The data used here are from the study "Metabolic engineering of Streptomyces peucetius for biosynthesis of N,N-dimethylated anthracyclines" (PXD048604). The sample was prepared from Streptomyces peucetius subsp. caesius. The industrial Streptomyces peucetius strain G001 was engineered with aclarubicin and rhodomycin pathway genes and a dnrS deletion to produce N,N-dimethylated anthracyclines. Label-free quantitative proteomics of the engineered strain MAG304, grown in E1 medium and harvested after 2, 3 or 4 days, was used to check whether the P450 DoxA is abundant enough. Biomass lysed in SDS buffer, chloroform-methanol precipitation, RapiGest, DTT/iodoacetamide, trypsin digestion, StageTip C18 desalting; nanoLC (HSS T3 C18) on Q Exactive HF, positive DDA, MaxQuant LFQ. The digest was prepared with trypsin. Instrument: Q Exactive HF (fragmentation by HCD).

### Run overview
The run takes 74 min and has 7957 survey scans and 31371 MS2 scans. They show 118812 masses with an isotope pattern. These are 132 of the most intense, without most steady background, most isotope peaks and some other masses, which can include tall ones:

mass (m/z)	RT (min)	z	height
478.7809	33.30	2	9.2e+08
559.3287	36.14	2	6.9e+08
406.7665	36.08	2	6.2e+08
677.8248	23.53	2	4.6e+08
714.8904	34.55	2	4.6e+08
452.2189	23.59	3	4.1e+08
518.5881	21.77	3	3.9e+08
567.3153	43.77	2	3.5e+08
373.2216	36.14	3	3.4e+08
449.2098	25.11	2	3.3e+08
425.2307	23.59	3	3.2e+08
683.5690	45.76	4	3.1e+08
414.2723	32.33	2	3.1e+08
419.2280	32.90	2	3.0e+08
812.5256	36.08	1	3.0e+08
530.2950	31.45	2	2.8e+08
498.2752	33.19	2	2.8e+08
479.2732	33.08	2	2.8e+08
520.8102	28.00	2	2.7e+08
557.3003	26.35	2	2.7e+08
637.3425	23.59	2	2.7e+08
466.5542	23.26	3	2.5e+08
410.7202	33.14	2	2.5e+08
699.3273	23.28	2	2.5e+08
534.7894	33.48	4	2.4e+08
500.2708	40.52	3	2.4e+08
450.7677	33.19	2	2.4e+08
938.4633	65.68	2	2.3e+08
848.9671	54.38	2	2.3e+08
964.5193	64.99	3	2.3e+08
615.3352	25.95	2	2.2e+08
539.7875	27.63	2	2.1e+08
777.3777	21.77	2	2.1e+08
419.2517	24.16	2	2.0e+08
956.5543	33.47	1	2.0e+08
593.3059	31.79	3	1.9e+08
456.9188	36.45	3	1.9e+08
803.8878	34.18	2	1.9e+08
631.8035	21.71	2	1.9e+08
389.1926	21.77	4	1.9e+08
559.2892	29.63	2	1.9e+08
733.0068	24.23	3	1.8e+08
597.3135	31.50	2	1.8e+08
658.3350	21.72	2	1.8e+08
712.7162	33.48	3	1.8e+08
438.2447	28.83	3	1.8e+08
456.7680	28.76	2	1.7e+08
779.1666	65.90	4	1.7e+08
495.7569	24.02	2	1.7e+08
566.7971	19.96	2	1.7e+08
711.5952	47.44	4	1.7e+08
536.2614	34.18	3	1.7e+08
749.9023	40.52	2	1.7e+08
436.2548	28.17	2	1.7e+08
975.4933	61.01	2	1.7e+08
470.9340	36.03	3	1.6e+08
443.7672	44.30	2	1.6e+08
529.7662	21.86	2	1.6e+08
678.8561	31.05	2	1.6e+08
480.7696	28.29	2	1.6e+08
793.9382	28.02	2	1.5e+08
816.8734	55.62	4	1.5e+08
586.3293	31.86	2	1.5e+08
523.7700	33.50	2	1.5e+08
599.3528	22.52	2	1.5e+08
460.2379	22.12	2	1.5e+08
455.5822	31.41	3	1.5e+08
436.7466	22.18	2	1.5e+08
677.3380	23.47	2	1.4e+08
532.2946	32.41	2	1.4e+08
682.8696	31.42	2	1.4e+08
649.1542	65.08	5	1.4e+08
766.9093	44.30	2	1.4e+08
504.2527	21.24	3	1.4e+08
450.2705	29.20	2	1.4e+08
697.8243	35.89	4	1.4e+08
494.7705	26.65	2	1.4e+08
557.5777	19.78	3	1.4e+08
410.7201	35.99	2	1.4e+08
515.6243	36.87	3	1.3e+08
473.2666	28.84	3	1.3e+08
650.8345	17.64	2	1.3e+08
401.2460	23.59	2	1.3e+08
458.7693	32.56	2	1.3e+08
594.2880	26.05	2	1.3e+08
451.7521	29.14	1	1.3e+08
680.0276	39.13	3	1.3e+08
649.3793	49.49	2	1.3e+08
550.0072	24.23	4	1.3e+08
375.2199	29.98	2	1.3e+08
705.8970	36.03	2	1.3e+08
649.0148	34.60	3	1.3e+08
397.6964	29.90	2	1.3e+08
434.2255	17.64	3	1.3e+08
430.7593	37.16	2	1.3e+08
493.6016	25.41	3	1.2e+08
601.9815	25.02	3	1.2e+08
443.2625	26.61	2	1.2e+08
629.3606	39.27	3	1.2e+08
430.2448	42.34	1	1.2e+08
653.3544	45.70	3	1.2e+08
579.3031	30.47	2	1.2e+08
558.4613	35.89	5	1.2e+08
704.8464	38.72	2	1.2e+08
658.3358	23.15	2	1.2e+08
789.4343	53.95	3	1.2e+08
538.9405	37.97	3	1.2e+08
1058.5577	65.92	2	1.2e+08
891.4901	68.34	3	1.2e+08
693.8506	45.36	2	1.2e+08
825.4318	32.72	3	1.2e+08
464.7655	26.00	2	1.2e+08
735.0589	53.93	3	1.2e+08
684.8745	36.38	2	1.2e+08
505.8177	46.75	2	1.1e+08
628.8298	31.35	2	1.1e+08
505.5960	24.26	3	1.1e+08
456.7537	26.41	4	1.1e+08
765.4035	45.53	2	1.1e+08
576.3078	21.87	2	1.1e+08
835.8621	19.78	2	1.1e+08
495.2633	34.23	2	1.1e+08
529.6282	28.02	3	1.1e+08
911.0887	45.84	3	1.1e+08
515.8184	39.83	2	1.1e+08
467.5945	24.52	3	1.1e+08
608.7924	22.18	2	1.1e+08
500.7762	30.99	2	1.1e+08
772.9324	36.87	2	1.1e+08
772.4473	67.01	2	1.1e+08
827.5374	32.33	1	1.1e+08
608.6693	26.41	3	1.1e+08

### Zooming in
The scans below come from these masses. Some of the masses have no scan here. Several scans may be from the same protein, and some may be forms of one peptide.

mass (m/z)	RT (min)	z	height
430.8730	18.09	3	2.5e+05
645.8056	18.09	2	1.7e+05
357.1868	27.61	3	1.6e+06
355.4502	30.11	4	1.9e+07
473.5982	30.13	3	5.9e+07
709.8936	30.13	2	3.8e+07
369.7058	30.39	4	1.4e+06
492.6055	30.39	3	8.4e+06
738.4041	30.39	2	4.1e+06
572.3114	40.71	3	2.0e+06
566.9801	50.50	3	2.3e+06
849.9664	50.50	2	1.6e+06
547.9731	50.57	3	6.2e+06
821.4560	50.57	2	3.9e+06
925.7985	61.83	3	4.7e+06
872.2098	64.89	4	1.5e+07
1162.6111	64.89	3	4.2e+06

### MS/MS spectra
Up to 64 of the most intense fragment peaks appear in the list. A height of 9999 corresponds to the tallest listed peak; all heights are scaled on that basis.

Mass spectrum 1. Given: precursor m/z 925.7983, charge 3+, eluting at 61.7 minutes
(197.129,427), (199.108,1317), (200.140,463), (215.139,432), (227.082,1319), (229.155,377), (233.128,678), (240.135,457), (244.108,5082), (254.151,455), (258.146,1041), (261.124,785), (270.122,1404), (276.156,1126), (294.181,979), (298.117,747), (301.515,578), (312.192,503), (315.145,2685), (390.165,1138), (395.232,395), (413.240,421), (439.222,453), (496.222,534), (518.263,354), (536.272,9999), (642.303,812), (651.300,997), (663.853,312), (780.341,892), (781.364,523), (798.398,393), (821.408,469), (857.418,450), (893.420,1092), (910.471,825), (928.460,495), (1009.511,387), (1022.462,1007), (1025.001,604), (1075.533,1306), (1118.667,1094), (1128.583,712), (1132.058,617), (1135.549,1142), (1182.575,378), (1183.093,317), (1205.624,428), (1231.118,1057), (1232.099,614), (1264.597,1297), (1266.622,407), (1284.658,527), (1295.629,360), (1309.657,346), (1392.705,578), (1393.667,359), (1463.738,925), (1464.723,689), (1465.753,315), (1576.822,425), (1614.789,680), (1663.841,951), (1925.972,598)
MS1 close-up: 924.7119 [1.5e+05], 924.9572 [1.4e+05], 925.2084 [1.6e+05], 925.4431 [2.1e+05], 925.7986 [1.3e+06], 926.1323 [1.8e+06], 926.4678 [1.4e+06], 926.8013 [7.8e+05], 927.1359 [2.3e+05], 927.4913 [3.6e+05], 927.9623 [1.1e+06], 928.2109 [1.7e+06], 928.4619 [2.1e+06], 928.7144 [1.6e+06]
Annotation:
- y2, 276.156
- y3, 439.222
- y4, 536.272
- y5, 651.300
- y6, 780.341
- y7, 893.420
- y8, 1022.462
- y9, 1135.549
- y10, 1264.597
- y11, 1392.705
- y12, 1463.738
- y13, 1576.822
- y14, 1663.841
- y16^2, 910.471
- y18^2, 1025.001
- y19^2, 1075.533
- y20^2, 1132.058
- y21^2, 1182.575
- y22^2, 1231.118
- y23^2, 1266.622
- b2, 244.108
- b3, 315.145
- y2-18, 258.146
- y4-18, 518.263
- b13-17, 1295.629
- int(TI-18), 197.129
- int(PT), 199.108
- int(AK), 200.140
- int(TI), 215.139
- int(PY-28), 233.128
- int(PY), 261.124
- int(PTI-18), 294.181
- int(PTI), 312.192
- int(PYE), 390.165
- int(PTIT), 413.240
Peptide: WGAPTITNDGVSIAKEIELEDPYEK 99%
Protein: Chaperonin GroEL (groL, A0ABY6I7C9)

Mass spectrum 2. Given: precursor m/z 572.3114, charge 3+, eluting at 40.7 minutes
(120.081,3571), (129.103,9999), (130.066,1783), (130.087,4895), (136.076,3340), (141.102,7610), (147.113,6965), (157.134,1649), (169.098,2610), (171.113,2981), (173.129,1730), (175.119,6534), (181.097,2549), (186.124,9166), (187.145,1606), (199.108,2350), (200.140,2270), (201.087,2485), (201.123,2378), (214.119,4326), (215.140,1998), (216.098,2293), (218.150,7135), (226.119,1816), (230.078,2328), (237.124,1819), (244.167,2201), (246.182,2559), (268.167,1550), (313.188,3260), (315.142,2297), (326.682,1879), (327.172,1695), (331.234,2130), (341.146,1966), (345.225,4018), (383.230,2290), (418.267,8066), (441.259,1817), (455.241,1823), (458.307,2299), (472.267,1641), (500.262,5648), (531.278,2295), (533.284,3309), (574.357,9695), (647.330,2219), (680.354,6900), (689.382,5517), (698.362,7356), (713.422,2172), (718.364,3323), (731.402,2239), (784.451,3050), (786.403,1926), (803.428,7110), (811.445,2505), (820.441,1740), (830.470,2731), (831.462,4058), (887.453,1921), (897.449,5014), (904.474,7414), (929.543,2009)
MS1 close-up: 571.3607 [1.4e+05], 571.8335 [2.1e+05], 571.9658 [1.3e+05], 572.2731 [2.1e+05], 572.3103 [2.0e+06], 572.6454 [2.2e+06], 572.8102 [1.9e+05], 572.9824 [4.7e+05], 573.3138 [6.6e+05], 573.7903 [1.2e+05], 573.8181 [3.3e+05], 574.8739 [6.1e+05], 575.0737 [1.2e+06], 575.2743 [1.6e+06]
Annotation:
- y1, 147.113
- y2, 218.150
- y3, 331.234
- y4, 418.267
- y6, 574.357
- y7, 689.382
- y8, 803.428
- y9, 904.474
- b1, 186.124
- b4, 500.262
- b6, 698.362
- b7, 811.445
- y1-18, 129.103
- y1-17, 130.087
- y2-18, 200.140
- y2-17, 201.123
- y8-17, 786.403
- y9-17, 887.453
- b6-18, 680.354
- a4, 472.267
- int(AP-28), 141.102
- int(AP), 169.098
- int(PT-28), 171.113
- int(PT-18), 181.097
- int(TI-28), 187.145
- int(PT), 199.108
- int(TI), 215.140
- int(TN), 216.098
- int(GAP), 226.119
- int(ND), 230.078
- int(APTI), 383.230
Peptide: [Carbamidomethyl]-KWGAPTITNDGVSIAK 75%; K[Carbamidomethyl]WGAPTITNDGVSIAK 15%
The fragments leave the site open.
Protein: Chaperonin GroEL (groL, A0ABY6I7C9)

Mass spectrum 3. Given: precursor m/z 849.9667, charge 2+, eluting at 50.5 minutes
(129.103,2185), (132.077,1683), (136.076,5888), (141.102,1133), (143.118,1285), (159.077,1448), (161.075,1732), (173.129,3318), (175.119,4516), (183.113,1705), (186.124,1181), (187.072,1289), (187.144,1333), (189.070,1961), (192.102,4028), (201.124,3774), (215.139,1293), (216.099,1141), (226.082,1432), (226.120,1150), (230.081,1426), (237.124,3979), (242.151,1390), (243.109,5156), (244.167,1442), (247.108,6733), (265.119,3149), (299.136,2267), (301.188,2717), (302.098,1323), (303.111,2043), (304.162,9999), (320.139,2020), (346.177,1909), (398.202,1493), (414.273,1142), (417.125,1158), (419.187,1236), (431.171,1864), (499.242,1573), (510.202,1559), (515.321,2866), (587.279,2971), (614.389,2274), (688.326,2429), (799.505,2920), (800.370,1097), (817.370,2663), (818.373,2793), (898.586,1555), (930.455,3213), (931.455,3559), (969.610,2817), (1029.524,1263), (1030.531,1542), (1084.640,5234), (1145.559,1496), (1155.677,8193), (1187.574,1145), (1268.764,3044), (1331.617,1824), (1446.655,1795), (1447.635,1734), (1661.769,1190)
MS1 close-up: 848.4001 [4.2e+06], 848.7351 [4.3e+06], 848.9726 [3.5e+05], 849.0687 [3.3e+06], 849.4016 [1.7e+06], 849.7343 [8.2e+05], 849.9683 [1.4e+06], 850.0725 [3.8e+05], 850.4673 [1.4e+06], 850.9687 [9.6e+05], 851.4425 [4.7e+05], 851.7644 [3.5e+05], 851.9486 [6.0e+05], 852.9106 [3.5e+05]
Annotation:
- y2, 244.167
- y3, 301.188
- y4, 414.273
- y5, 515.321
- y6, 614.389
- y7, 799.505
- y8, 898.586
- y9, 969.610
- y10, 1084.640
- y11, 1155.677
- y12, 1268.764
- b2, 189.070
- b3, 303.111
- b4, 431.171
- y1-18, 129.103
- a2, 161.075
Peptide: GMNQLADAVK[Carbamidomethyl]VTLGPK 90%
Protein: Chaperonin GroEL (groL, A0ABY6I7C9)

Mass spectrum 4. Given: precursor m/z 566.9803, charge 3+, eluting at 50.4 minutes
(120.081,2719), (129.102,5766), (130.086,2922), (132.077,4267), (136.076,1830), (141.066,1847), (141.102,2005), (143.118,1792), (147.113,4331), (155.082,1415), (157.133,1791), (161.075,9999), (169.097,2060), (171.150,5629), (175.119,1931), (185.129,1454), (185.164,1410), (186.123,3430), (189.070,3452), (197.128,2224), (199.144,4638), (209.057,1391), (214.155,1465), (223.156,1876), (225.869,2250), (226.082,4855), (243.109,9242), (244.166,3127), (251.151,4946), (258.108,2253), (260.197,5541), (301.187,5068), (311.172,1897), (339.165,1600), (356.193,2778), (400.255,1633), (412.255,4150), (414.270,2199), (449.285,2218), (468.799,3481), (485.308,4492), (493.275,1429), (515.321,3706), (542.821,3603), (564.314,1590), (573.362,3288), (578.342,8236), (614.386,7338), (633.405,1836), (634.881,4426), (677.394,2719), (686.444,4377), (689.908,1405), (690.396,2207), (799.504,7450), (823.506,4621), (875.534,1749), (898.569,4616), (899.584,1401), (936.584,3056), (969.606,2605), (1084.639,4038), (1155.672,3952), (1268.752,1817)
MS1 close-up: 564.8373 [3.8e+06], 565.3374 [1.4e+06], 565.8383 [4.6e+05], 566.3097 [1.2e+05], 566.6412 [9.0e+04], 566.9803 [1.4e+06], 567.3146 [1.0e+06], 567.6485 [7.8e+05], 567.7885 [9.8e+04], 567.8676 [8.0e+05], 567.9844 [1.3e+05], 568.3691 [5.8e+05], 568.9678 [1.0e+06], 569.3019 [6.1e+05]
Same neutral mass as scan 3, in a different charge state and at about the same time. Shared peaks include scan 3's y5, y6, y7, y8, y9, y10, y11 and y12.
Annotation:
- y1, 147.113
- y2, 244.166
- y3, 301.187
- y4, 414.270
- y5, 515.321
- y6, 614.386
- y7, 799.504
- y7^2, 400.255
- y8, 898.569
- y9, 969.606
- y9^2, 485.308
- y10, 1084.639
- y10^2, 542.821
- y11, 1155.672
- y11^2, 578.342
- y12, 1268.752
- y12^2, 634.881
- b2, 189.070
- y1-18, 129.102
- y1-17, 130.086
- y13-18^2, 689.908
- y13-17^2, 690.396
- a2, 161.075
- int(GP), 155.082
- int(LA-28), 157.133
- int(LA), 185.129
- int(NQ), 243.109
- int(ADA), 258.108
- int(NQL), 356.193
Peptide: GMNQLADAVK[Carbamidomethyl]VTLGPK 90%
Protein: Chaperonin GroEL (groL, A0ABY6I7C9)

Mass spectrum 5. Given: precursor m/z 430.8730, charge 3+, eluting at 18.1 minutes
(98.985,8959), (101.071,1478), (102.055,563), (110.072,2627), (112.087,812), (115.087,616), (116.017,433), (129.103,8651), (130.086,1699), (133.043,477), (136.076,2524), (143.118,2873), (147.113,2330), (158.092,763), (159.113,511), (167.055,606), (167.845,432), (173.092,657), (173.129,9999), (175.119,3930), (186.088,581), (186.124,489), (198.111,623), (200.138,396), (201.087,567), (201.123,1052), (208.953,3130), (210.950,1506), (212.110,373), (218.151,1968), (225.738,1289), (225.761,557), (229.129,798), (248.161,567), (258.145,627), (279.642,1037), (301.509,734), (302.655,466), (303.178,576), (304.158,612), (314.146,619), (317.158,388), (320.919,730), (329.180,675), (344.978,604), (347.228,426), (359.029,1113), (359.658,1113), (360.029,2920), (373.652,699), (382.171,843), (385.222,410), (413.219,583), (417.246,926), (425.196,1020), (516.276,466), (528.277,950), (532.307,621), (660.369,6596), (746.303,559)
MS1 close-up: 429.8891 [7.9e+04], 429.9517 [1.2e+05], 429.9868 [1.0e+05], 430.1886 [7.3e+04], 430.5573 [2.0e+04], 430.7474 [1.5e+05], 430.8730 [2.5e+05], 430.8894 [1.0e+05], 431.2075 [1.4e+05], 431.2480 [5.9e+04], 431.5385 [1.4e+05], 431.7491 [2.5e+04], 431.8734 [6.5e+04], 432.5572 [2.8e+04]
Annotation:
- y1, 175.119
- y2, 304.158
- y3, 417.246
- b3^2, 212.110
- b5, 746.303
- b5^2, 373.652
- y1-17, 158.092
- y4-17, 528.277
- parent-17^3, 425.196
- imm. Q, 101.071
- imm. E, 102.055
- imm. H, 110.072
- imm. R-17, 112.087
- imm. C(cam), 133.043
- imm. Y, 136.076
Peptide: HREYC[Carbamidomethyl]QIER 98%
Protein: Polyketide cyclase (dpsY, O68500)
Likely co-fragmented peptide: TVGAGQVTK/2 at m/z 430.75, with y1 147.113, b2 201.123, y2 248.161, b3 258.145, b4 329.180, y3 347.228, y5 532.307, y7 660.369

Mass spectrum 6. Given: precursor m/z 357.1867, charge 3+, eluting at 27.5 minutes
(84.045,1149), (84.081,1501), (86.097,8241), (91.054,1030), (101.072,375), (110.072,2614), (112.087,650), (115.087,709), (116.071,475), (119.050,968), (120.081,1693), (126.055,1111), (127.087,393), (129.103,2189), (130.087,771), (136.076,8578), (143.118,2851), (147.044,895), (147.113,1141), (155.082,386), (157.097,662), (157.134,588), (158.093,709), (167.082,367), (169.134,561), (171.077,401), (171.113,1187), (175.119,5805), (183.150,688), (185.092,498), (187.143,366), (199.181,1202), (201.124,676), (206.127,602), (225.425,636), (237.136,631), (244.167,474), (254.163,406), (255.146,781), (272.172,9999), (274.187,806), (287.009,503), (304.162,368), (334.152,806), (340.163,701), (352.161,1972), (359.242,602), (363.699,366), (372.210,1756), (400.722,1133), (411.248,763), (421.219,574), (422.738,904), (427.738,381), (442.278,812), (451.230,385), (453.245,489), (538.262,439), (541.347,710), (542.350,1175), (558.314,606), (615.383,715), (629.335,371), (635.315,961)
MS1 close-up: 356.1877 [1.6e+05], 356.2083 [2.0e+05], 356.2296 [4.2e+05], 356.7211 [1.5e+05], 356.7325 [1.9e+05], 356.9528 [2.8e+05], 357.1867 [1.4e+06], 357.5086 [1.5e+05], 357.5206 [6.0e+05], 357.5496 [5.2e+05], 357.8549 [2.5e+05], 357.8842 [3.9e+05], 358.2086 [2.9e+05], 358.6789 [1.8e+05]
Annotation: no ion series assigned
Peptide: no confident match

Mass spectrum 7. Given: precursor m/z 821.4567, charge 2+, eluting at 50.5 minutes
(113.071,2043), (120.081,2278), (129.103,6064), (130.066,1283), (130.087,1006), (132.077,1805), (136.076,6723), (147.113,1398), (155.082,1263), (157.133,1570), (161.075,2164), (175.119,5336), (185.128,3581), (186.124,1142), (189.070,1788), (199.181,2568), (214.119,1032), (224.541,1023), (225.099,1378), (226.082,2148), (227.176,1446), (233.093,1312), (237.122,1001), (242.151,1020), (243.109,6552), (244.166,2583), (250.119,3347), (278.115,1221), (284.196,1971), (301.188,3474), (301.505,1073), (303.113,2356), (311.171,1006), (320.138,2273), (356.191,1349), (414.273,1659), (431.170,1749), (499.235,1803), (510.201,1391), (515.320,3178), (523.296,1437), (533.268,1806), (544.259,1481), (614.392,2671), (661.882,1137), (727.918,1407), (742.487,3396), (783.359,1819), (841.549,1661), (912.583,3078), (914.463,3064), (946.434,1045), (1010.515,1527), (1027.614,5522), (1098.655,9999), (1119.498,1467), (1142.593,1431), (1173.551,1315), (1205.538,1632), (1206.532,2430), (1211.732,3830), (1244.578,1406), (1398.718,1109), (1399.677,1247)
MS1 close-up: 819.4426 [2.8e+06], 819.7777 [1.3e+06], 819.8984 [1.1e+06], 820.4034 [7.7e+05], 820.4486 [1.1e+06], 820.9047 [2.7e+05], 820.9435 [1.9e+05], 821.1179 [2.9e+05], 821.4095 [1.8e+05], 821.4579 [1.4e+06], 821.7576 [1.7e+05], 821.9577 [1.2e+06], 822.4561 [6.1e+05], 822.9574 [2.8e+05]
Relative to scan 3, the neutral mass is about 57.02 Da lighter. The peaks in common include scan 3's b2, b3, b4, y2, y3, y4, y5 and y6. Shifted by that mass: that scan's y7 to 742.487, y8 to 841.549, y9 to 912.583, y10 to 1027.614, y11 to 1098.655.
Annotation:
- y1, 147.113
- y2, 244.166
- y3, 301.188
- y4, 414.273
- y5, 515.320
- y6, 614.392
- y7, 742.487
- y8, 841.549
- y9, 912.583
- y10, 1027.614
- y11, 1098.655
- y12, 1211.732
- b2, 189.070
- b3, 303.113
- b4, 431.170
- b5, 544.259
- b14, 1398.718
- y1-18, 129.103
- y1-17, 130.087
- y13-17^2, 661.882
- b8-18, 783.359
- b10-18, 1010.515
- a2, 161.075
- int(GP), 155.082
- int(LA-28), 157.133
- int(LA), 185.128
- int(QL), 242.151
- int(NQ), 243.109
- int(NQL), 356.191
Peptide: GMNQLADAVKVTLGPK 99%
Protein: Chaperonin GroEL (groL, A0ABY6I7C9)

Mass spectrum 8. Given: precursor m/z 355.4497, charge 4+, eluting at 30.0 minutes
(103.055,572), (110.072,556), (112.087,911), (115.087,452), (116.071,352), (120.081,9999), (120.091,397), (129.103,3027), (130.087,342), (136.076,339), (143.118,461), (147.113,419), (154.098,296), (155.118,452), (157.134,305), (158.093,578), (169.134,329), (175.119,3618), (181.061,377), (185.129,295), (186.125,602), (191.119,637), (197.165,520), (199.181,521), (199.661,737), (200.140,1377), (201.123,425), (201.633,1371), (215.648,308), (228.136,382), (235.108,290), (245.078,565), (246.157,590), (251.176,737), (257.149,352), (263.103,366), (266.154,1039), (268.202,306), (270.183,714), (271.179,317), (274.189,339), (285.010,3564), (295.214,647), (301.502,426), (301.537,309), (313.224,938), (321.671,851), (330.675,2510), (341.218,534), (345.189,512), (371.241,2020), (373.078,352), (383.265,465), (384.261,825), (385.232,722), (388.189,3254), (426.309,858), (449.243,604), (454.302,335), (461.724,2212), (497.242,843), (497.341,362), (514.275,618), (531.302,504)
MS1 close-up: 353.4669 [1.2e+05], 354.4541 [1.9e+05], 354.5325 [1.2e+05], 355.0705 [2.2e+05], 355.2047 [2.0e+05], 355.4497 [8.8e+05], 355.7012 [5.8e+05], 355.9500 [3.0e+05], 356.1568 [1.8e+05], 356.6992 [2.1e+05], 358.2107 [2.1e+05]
Annotation:
- y1, 175.119
- y3^2, 201.633
- y4, 531.302
- y4^2, 266.154
- y5^2, 330.675
- y6^2, 388.189
- y7^2, 461.724
- y8^2, 497.242
- b2, 200.140
- b3, 313.224
- b4, 426.309
- b5, 497.341
- y1-17, 158.093
- y3-17, 385.232
- y4-17, 514.275
- y4-18^2, 257.149
- y5-18^2, 321.671
- b3-18, 295.214
- int(IA-28), 157.134
- int(IA), 185.129
- int(FD-28), 235.108
- int(DE), 245.078
- int(FD), 263.103
- imm. R-17, 112.087
- imm. F, 120.081
Peptide: AKIIAFDEEARR 99%
Protein: Chaperonin GroEL (groL, A0ABY6I7C9)

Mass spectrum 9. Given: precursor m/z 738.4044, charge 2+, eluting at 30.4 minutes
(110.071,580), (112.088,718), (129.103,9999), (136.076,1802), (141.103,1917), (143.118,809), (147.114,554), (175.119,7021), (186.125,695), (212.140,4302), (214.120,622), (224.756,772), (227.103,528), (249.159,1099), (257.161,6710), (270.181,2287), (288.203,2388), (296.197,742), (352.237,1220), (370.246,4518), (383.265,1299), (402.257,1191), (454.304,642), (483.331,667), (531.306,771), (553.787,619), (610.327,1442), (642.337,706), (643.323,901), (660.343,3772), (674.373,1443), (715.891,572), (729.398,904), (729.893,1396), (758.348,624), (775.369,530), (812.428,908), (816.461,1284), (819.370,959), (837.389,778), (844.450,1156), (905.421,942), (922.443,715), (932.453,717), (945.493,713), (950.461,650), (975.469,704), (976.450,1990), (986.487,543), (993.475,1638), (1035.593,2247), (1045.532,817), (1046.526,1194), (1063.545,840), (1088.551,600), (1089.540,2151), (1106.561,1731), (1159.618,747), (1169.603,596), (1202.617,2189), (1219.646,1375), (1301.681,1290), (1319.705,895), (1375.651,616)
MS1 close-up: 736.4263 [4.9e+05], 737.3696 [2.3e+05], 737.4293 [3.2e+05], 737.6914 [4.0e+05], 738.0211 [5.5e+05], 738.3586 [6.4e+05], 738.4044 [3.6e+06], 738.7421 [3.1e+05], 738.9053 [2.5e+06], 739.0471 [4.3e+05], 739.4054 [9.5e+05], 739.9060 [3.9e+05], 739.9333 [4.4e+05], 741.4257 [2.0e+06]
Compared with scan 8, this peptide measures about 57.02 Da heavier. The peaks in common include scan 8's y1 and y4. Shifted by that mass: scan 8's b2 to 257.161, b3 to 370.246, b4 to 483.331.
Annotation:
- y1, 175.119
- y3, 402.257
- y4, 531.306
- y5, 660.343
- y6, 775.369
- y7, 922.443
- y8, 993.475
- y9, 1106.561
- y9^2, 553.787
- y10, 1219.646
- y10^2, 610.327
- y11^2, 674.373
- b2, 257.161
- b3, 370.246
- b4, 483.331
- b7, 816.461
- b11, 1301.681
- y5-18, 642.337
- y5-17, 643.323
- y6-17, 758.348
- y7-17, 905.421
- y8-18, 975.469
- y8-17, 976.450
- y9-18, 1088.551
- y9-17, 1089.540
- y10-17, 1202.617
- b3-18, 352.237
- parent-18^2, 729.398
- parent-17^2, 729.893
- imm. R-17, 112.088
Peptide: [Carbamidomethyl]-AKIIAFDEEARR 90%
Protein: Chaperonin GroEL (groL, A0ABY6I7C9)

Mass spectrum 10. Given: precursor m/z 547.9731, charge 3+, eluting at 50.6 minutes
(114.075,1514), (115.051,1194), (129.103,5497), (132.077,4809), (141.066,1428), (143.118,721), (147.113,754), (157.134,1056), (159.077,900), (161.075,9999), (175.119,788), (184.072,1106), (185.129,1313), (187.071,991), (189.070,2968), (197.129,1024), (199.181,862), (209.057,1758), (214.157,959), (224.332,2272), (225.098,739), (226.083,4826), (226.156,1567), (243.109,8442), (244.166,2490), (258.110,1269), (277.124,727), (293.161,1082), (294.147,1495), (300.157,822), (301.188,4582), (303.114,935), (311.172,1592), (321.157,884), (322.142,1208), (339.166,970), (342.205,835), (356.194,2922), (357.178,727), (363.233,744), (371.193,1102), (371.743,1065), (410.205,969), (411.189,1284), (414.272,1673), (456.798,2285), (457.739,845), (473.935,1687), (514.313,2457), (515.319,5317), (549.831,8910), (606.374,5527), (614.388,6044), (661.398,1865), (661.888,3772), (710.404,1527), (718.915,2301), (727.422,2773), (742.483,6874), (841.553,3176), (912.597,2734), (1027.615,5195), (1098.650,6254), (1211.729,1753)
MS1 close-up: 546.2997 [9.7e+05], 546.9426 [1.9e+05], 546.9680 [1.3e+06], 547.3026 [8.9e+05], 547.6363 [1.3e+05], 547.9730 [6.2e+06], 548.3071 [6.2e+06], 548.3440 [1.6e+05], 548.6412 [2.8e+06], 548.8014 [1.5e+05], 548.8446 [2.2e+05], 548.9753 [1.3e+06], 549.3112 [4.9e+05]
Same neutral mass as scan 7, at another charge and at about the same time. Shared peaks include scan 7's y5, y6, y7, y8, y9, y10, y11 and y12.
Annotation:
- y1, 147.113
- y2, 244.166
- y3, 301.188
- y4, 414.272
- y5, 515.319
- y6, 614.388
- y7, 742.483
- y7^2, 371.743
- y8, 841.553
- y9, 912.597
- y9^2, 456.798
- y10, 1027.615
- y10^2, 514.313
- y11, 1098.650
- y11^2, 549.831
- y12, 1211.729
- y12^2, 606.374
- y14^2, 727.422
- b2, 189.070
- b3, 303.114
- y1-18, 129.103
- y2-18, 226.156
- y2-17^2, 114.075
- y7-17^2, 363.233
- y13-18^2, 661.398
- y13-17^2, 661.888
- y14-17^2, 718.915
- a2, 161.075
- int(LA-28), 157.134
- int(AD-28), 159.077
- int(LA), 185.129
- int(AD), 187.071
- int(NQ), 243.109
- int(ADA), 258.110
- int(LAD), 300.157
- int(NQL), 356.194
- int(ADAV), 357.178
- int(LADA), 371.193
Peptide: GMNQLADAVKVTLGPK 99%
Protein: Chaperonin GroEL (groL, A0ABY6I7C9)

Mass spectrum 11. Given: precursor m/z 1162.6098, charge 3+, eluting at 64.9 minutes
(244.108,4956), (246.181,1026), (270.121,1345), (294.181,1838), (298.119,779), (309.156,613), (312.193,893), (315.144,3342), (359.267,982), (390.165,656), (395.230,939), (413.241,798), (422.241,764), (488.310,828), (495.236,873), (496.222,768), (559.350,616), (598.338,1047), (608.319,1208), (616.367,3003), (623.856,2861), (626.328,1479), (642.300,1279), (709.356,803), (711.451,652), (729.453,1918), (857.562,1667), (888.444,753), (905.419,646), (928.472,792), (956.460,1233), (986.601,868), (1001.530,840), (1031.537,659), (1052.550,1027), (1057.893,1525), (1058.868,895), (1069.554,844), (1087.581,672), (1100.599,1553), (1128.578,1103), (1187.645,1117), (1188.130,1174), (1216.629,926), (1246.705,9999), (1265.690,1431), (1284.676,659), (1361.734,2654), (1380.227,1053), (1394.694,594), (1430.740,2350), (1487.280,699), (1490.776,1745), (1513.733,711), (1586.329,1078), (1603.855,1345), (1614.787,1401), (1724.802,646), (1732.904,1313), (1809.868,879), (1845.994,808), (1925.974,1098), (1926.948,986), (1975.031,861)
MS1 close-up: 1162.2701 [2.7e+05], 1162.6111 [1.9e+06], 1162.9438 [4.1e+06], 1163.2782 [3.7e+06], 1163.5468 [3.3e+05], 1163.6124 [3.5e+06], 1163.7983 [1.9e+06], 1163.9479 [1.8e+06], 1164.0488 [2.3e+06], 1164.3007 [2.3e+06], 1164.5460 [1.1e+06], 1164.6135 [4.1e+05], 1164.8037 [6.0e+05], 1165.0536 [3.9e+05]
Against scan 1, this peptide measures about 710.43 Da heavier. Shared peaks include scan 1's b2 and b3. Shifted by that mass: scan 1's y2 to 986.601 (y9 here), y4 to 1246.705 (y11 here), y5 to 1361.734 (y12 here), y6 to 1490.776 (y13 here), y7 to 1603.855 (y14 here).
Annotation:
- y2, 246.181
- y3, 359.267
- y4, 488.310
- y5, 559.350
- y6, 616.367
- y7, 729.453
- y8, 857.562
- y9, 986.601
- y11, 1246.705
- y11^2, 623.856
- y12, 1361.734
- y13, 1490.776
- y14, 1603.855
- y15, 1732.904
- y16, 1845.994
- y17, 1975.031
- y19^2, 1087.581
- y21^2, 1187.645
- y23^2, 1265.690
- y25^2, 1380.227
- y26^2, 1430.740
- y27^2, 1487.280
- y29^2, 1586.329
- y29^3, 1057.893
- b2, 244.108
- b3, 315.144
- b6, 626.328
- b9, 956.460
- y7-18, 711.451
- b5-18, 495.236
- b6-18, 608.319
- b7-18, 709.356
- a6, 598.338
- int(PTI-18), 294.181
- int(PTI), 312.193
- int(PYE), 390.165
- int(PTIT), 413.241
Peptide: WGAPTITNDGVSIAKEIELEDPYEKIGAELVK 99%
Protein: Chaperonin GroEL (groL, A0ABY6I7C9)

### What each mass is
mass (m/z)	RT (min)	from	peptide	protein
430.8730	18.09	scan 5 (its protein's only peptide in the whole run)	HREYC[Carbamidomethyl]QIER	dpsY (rests on one peptide)
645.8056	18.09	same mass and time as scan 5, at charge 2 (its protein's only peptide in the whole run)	HREYC[Carbamidomethyl]QIER	dpsY (rests on one peptide)
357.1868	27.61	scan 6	unassigned	-
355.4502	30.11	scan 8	AKIIAFDEEARR	groL
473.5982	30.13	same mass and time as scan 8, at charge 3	AKIIAFDEEARR	groL
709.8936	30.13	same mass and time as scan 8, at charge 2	AKIIAFDEEARR	groL
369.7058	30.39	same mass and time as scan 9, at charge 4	[Carbamidomethyl]-AKIIAFDEEARR	groL
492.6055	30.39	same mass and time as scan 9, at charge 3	[Carbamidomethyl]-AKIIAFDEEARR	groL
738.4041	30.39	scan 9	[Carbamidomethyl]-AKIIAFDEEARR	groL
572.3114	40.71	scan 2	[Carbamidomethyl]-KWGAPTITNDGVSIAK (site uncertain)	groL
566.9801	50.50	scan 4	GMNQLADAVK[Carbamidomethyl]VTLGPK	groL
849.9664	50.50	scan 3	GMNQLADAVK[Carbamidomethyl]VTLGPK	groL
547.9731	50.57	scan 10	GMNQLADAVKVTLGPK	groL
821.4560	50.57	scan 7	GMNQLADAVKVTLGPK	groL
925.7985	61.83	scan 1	WGAPTITNDGVSIAKEIELEDPYEK	groL
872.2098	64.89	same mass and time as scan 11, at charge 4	WGAPTITNDGVSIAKEIELEDPYEKIGAELVK	groL
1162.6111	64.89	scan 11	WGAPTITNDGVSIAKEIELEDPYEKIGAELVK	groL

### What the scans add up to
- Scans 1, 2, 3, 4, 7, 8, 9, 10 and 11: 5 peptides of Chaperonin GroEL (groL, A0ABY6I7C9). These scans cover residues 2-13, 18-33 and 42-74 of its 540 residues.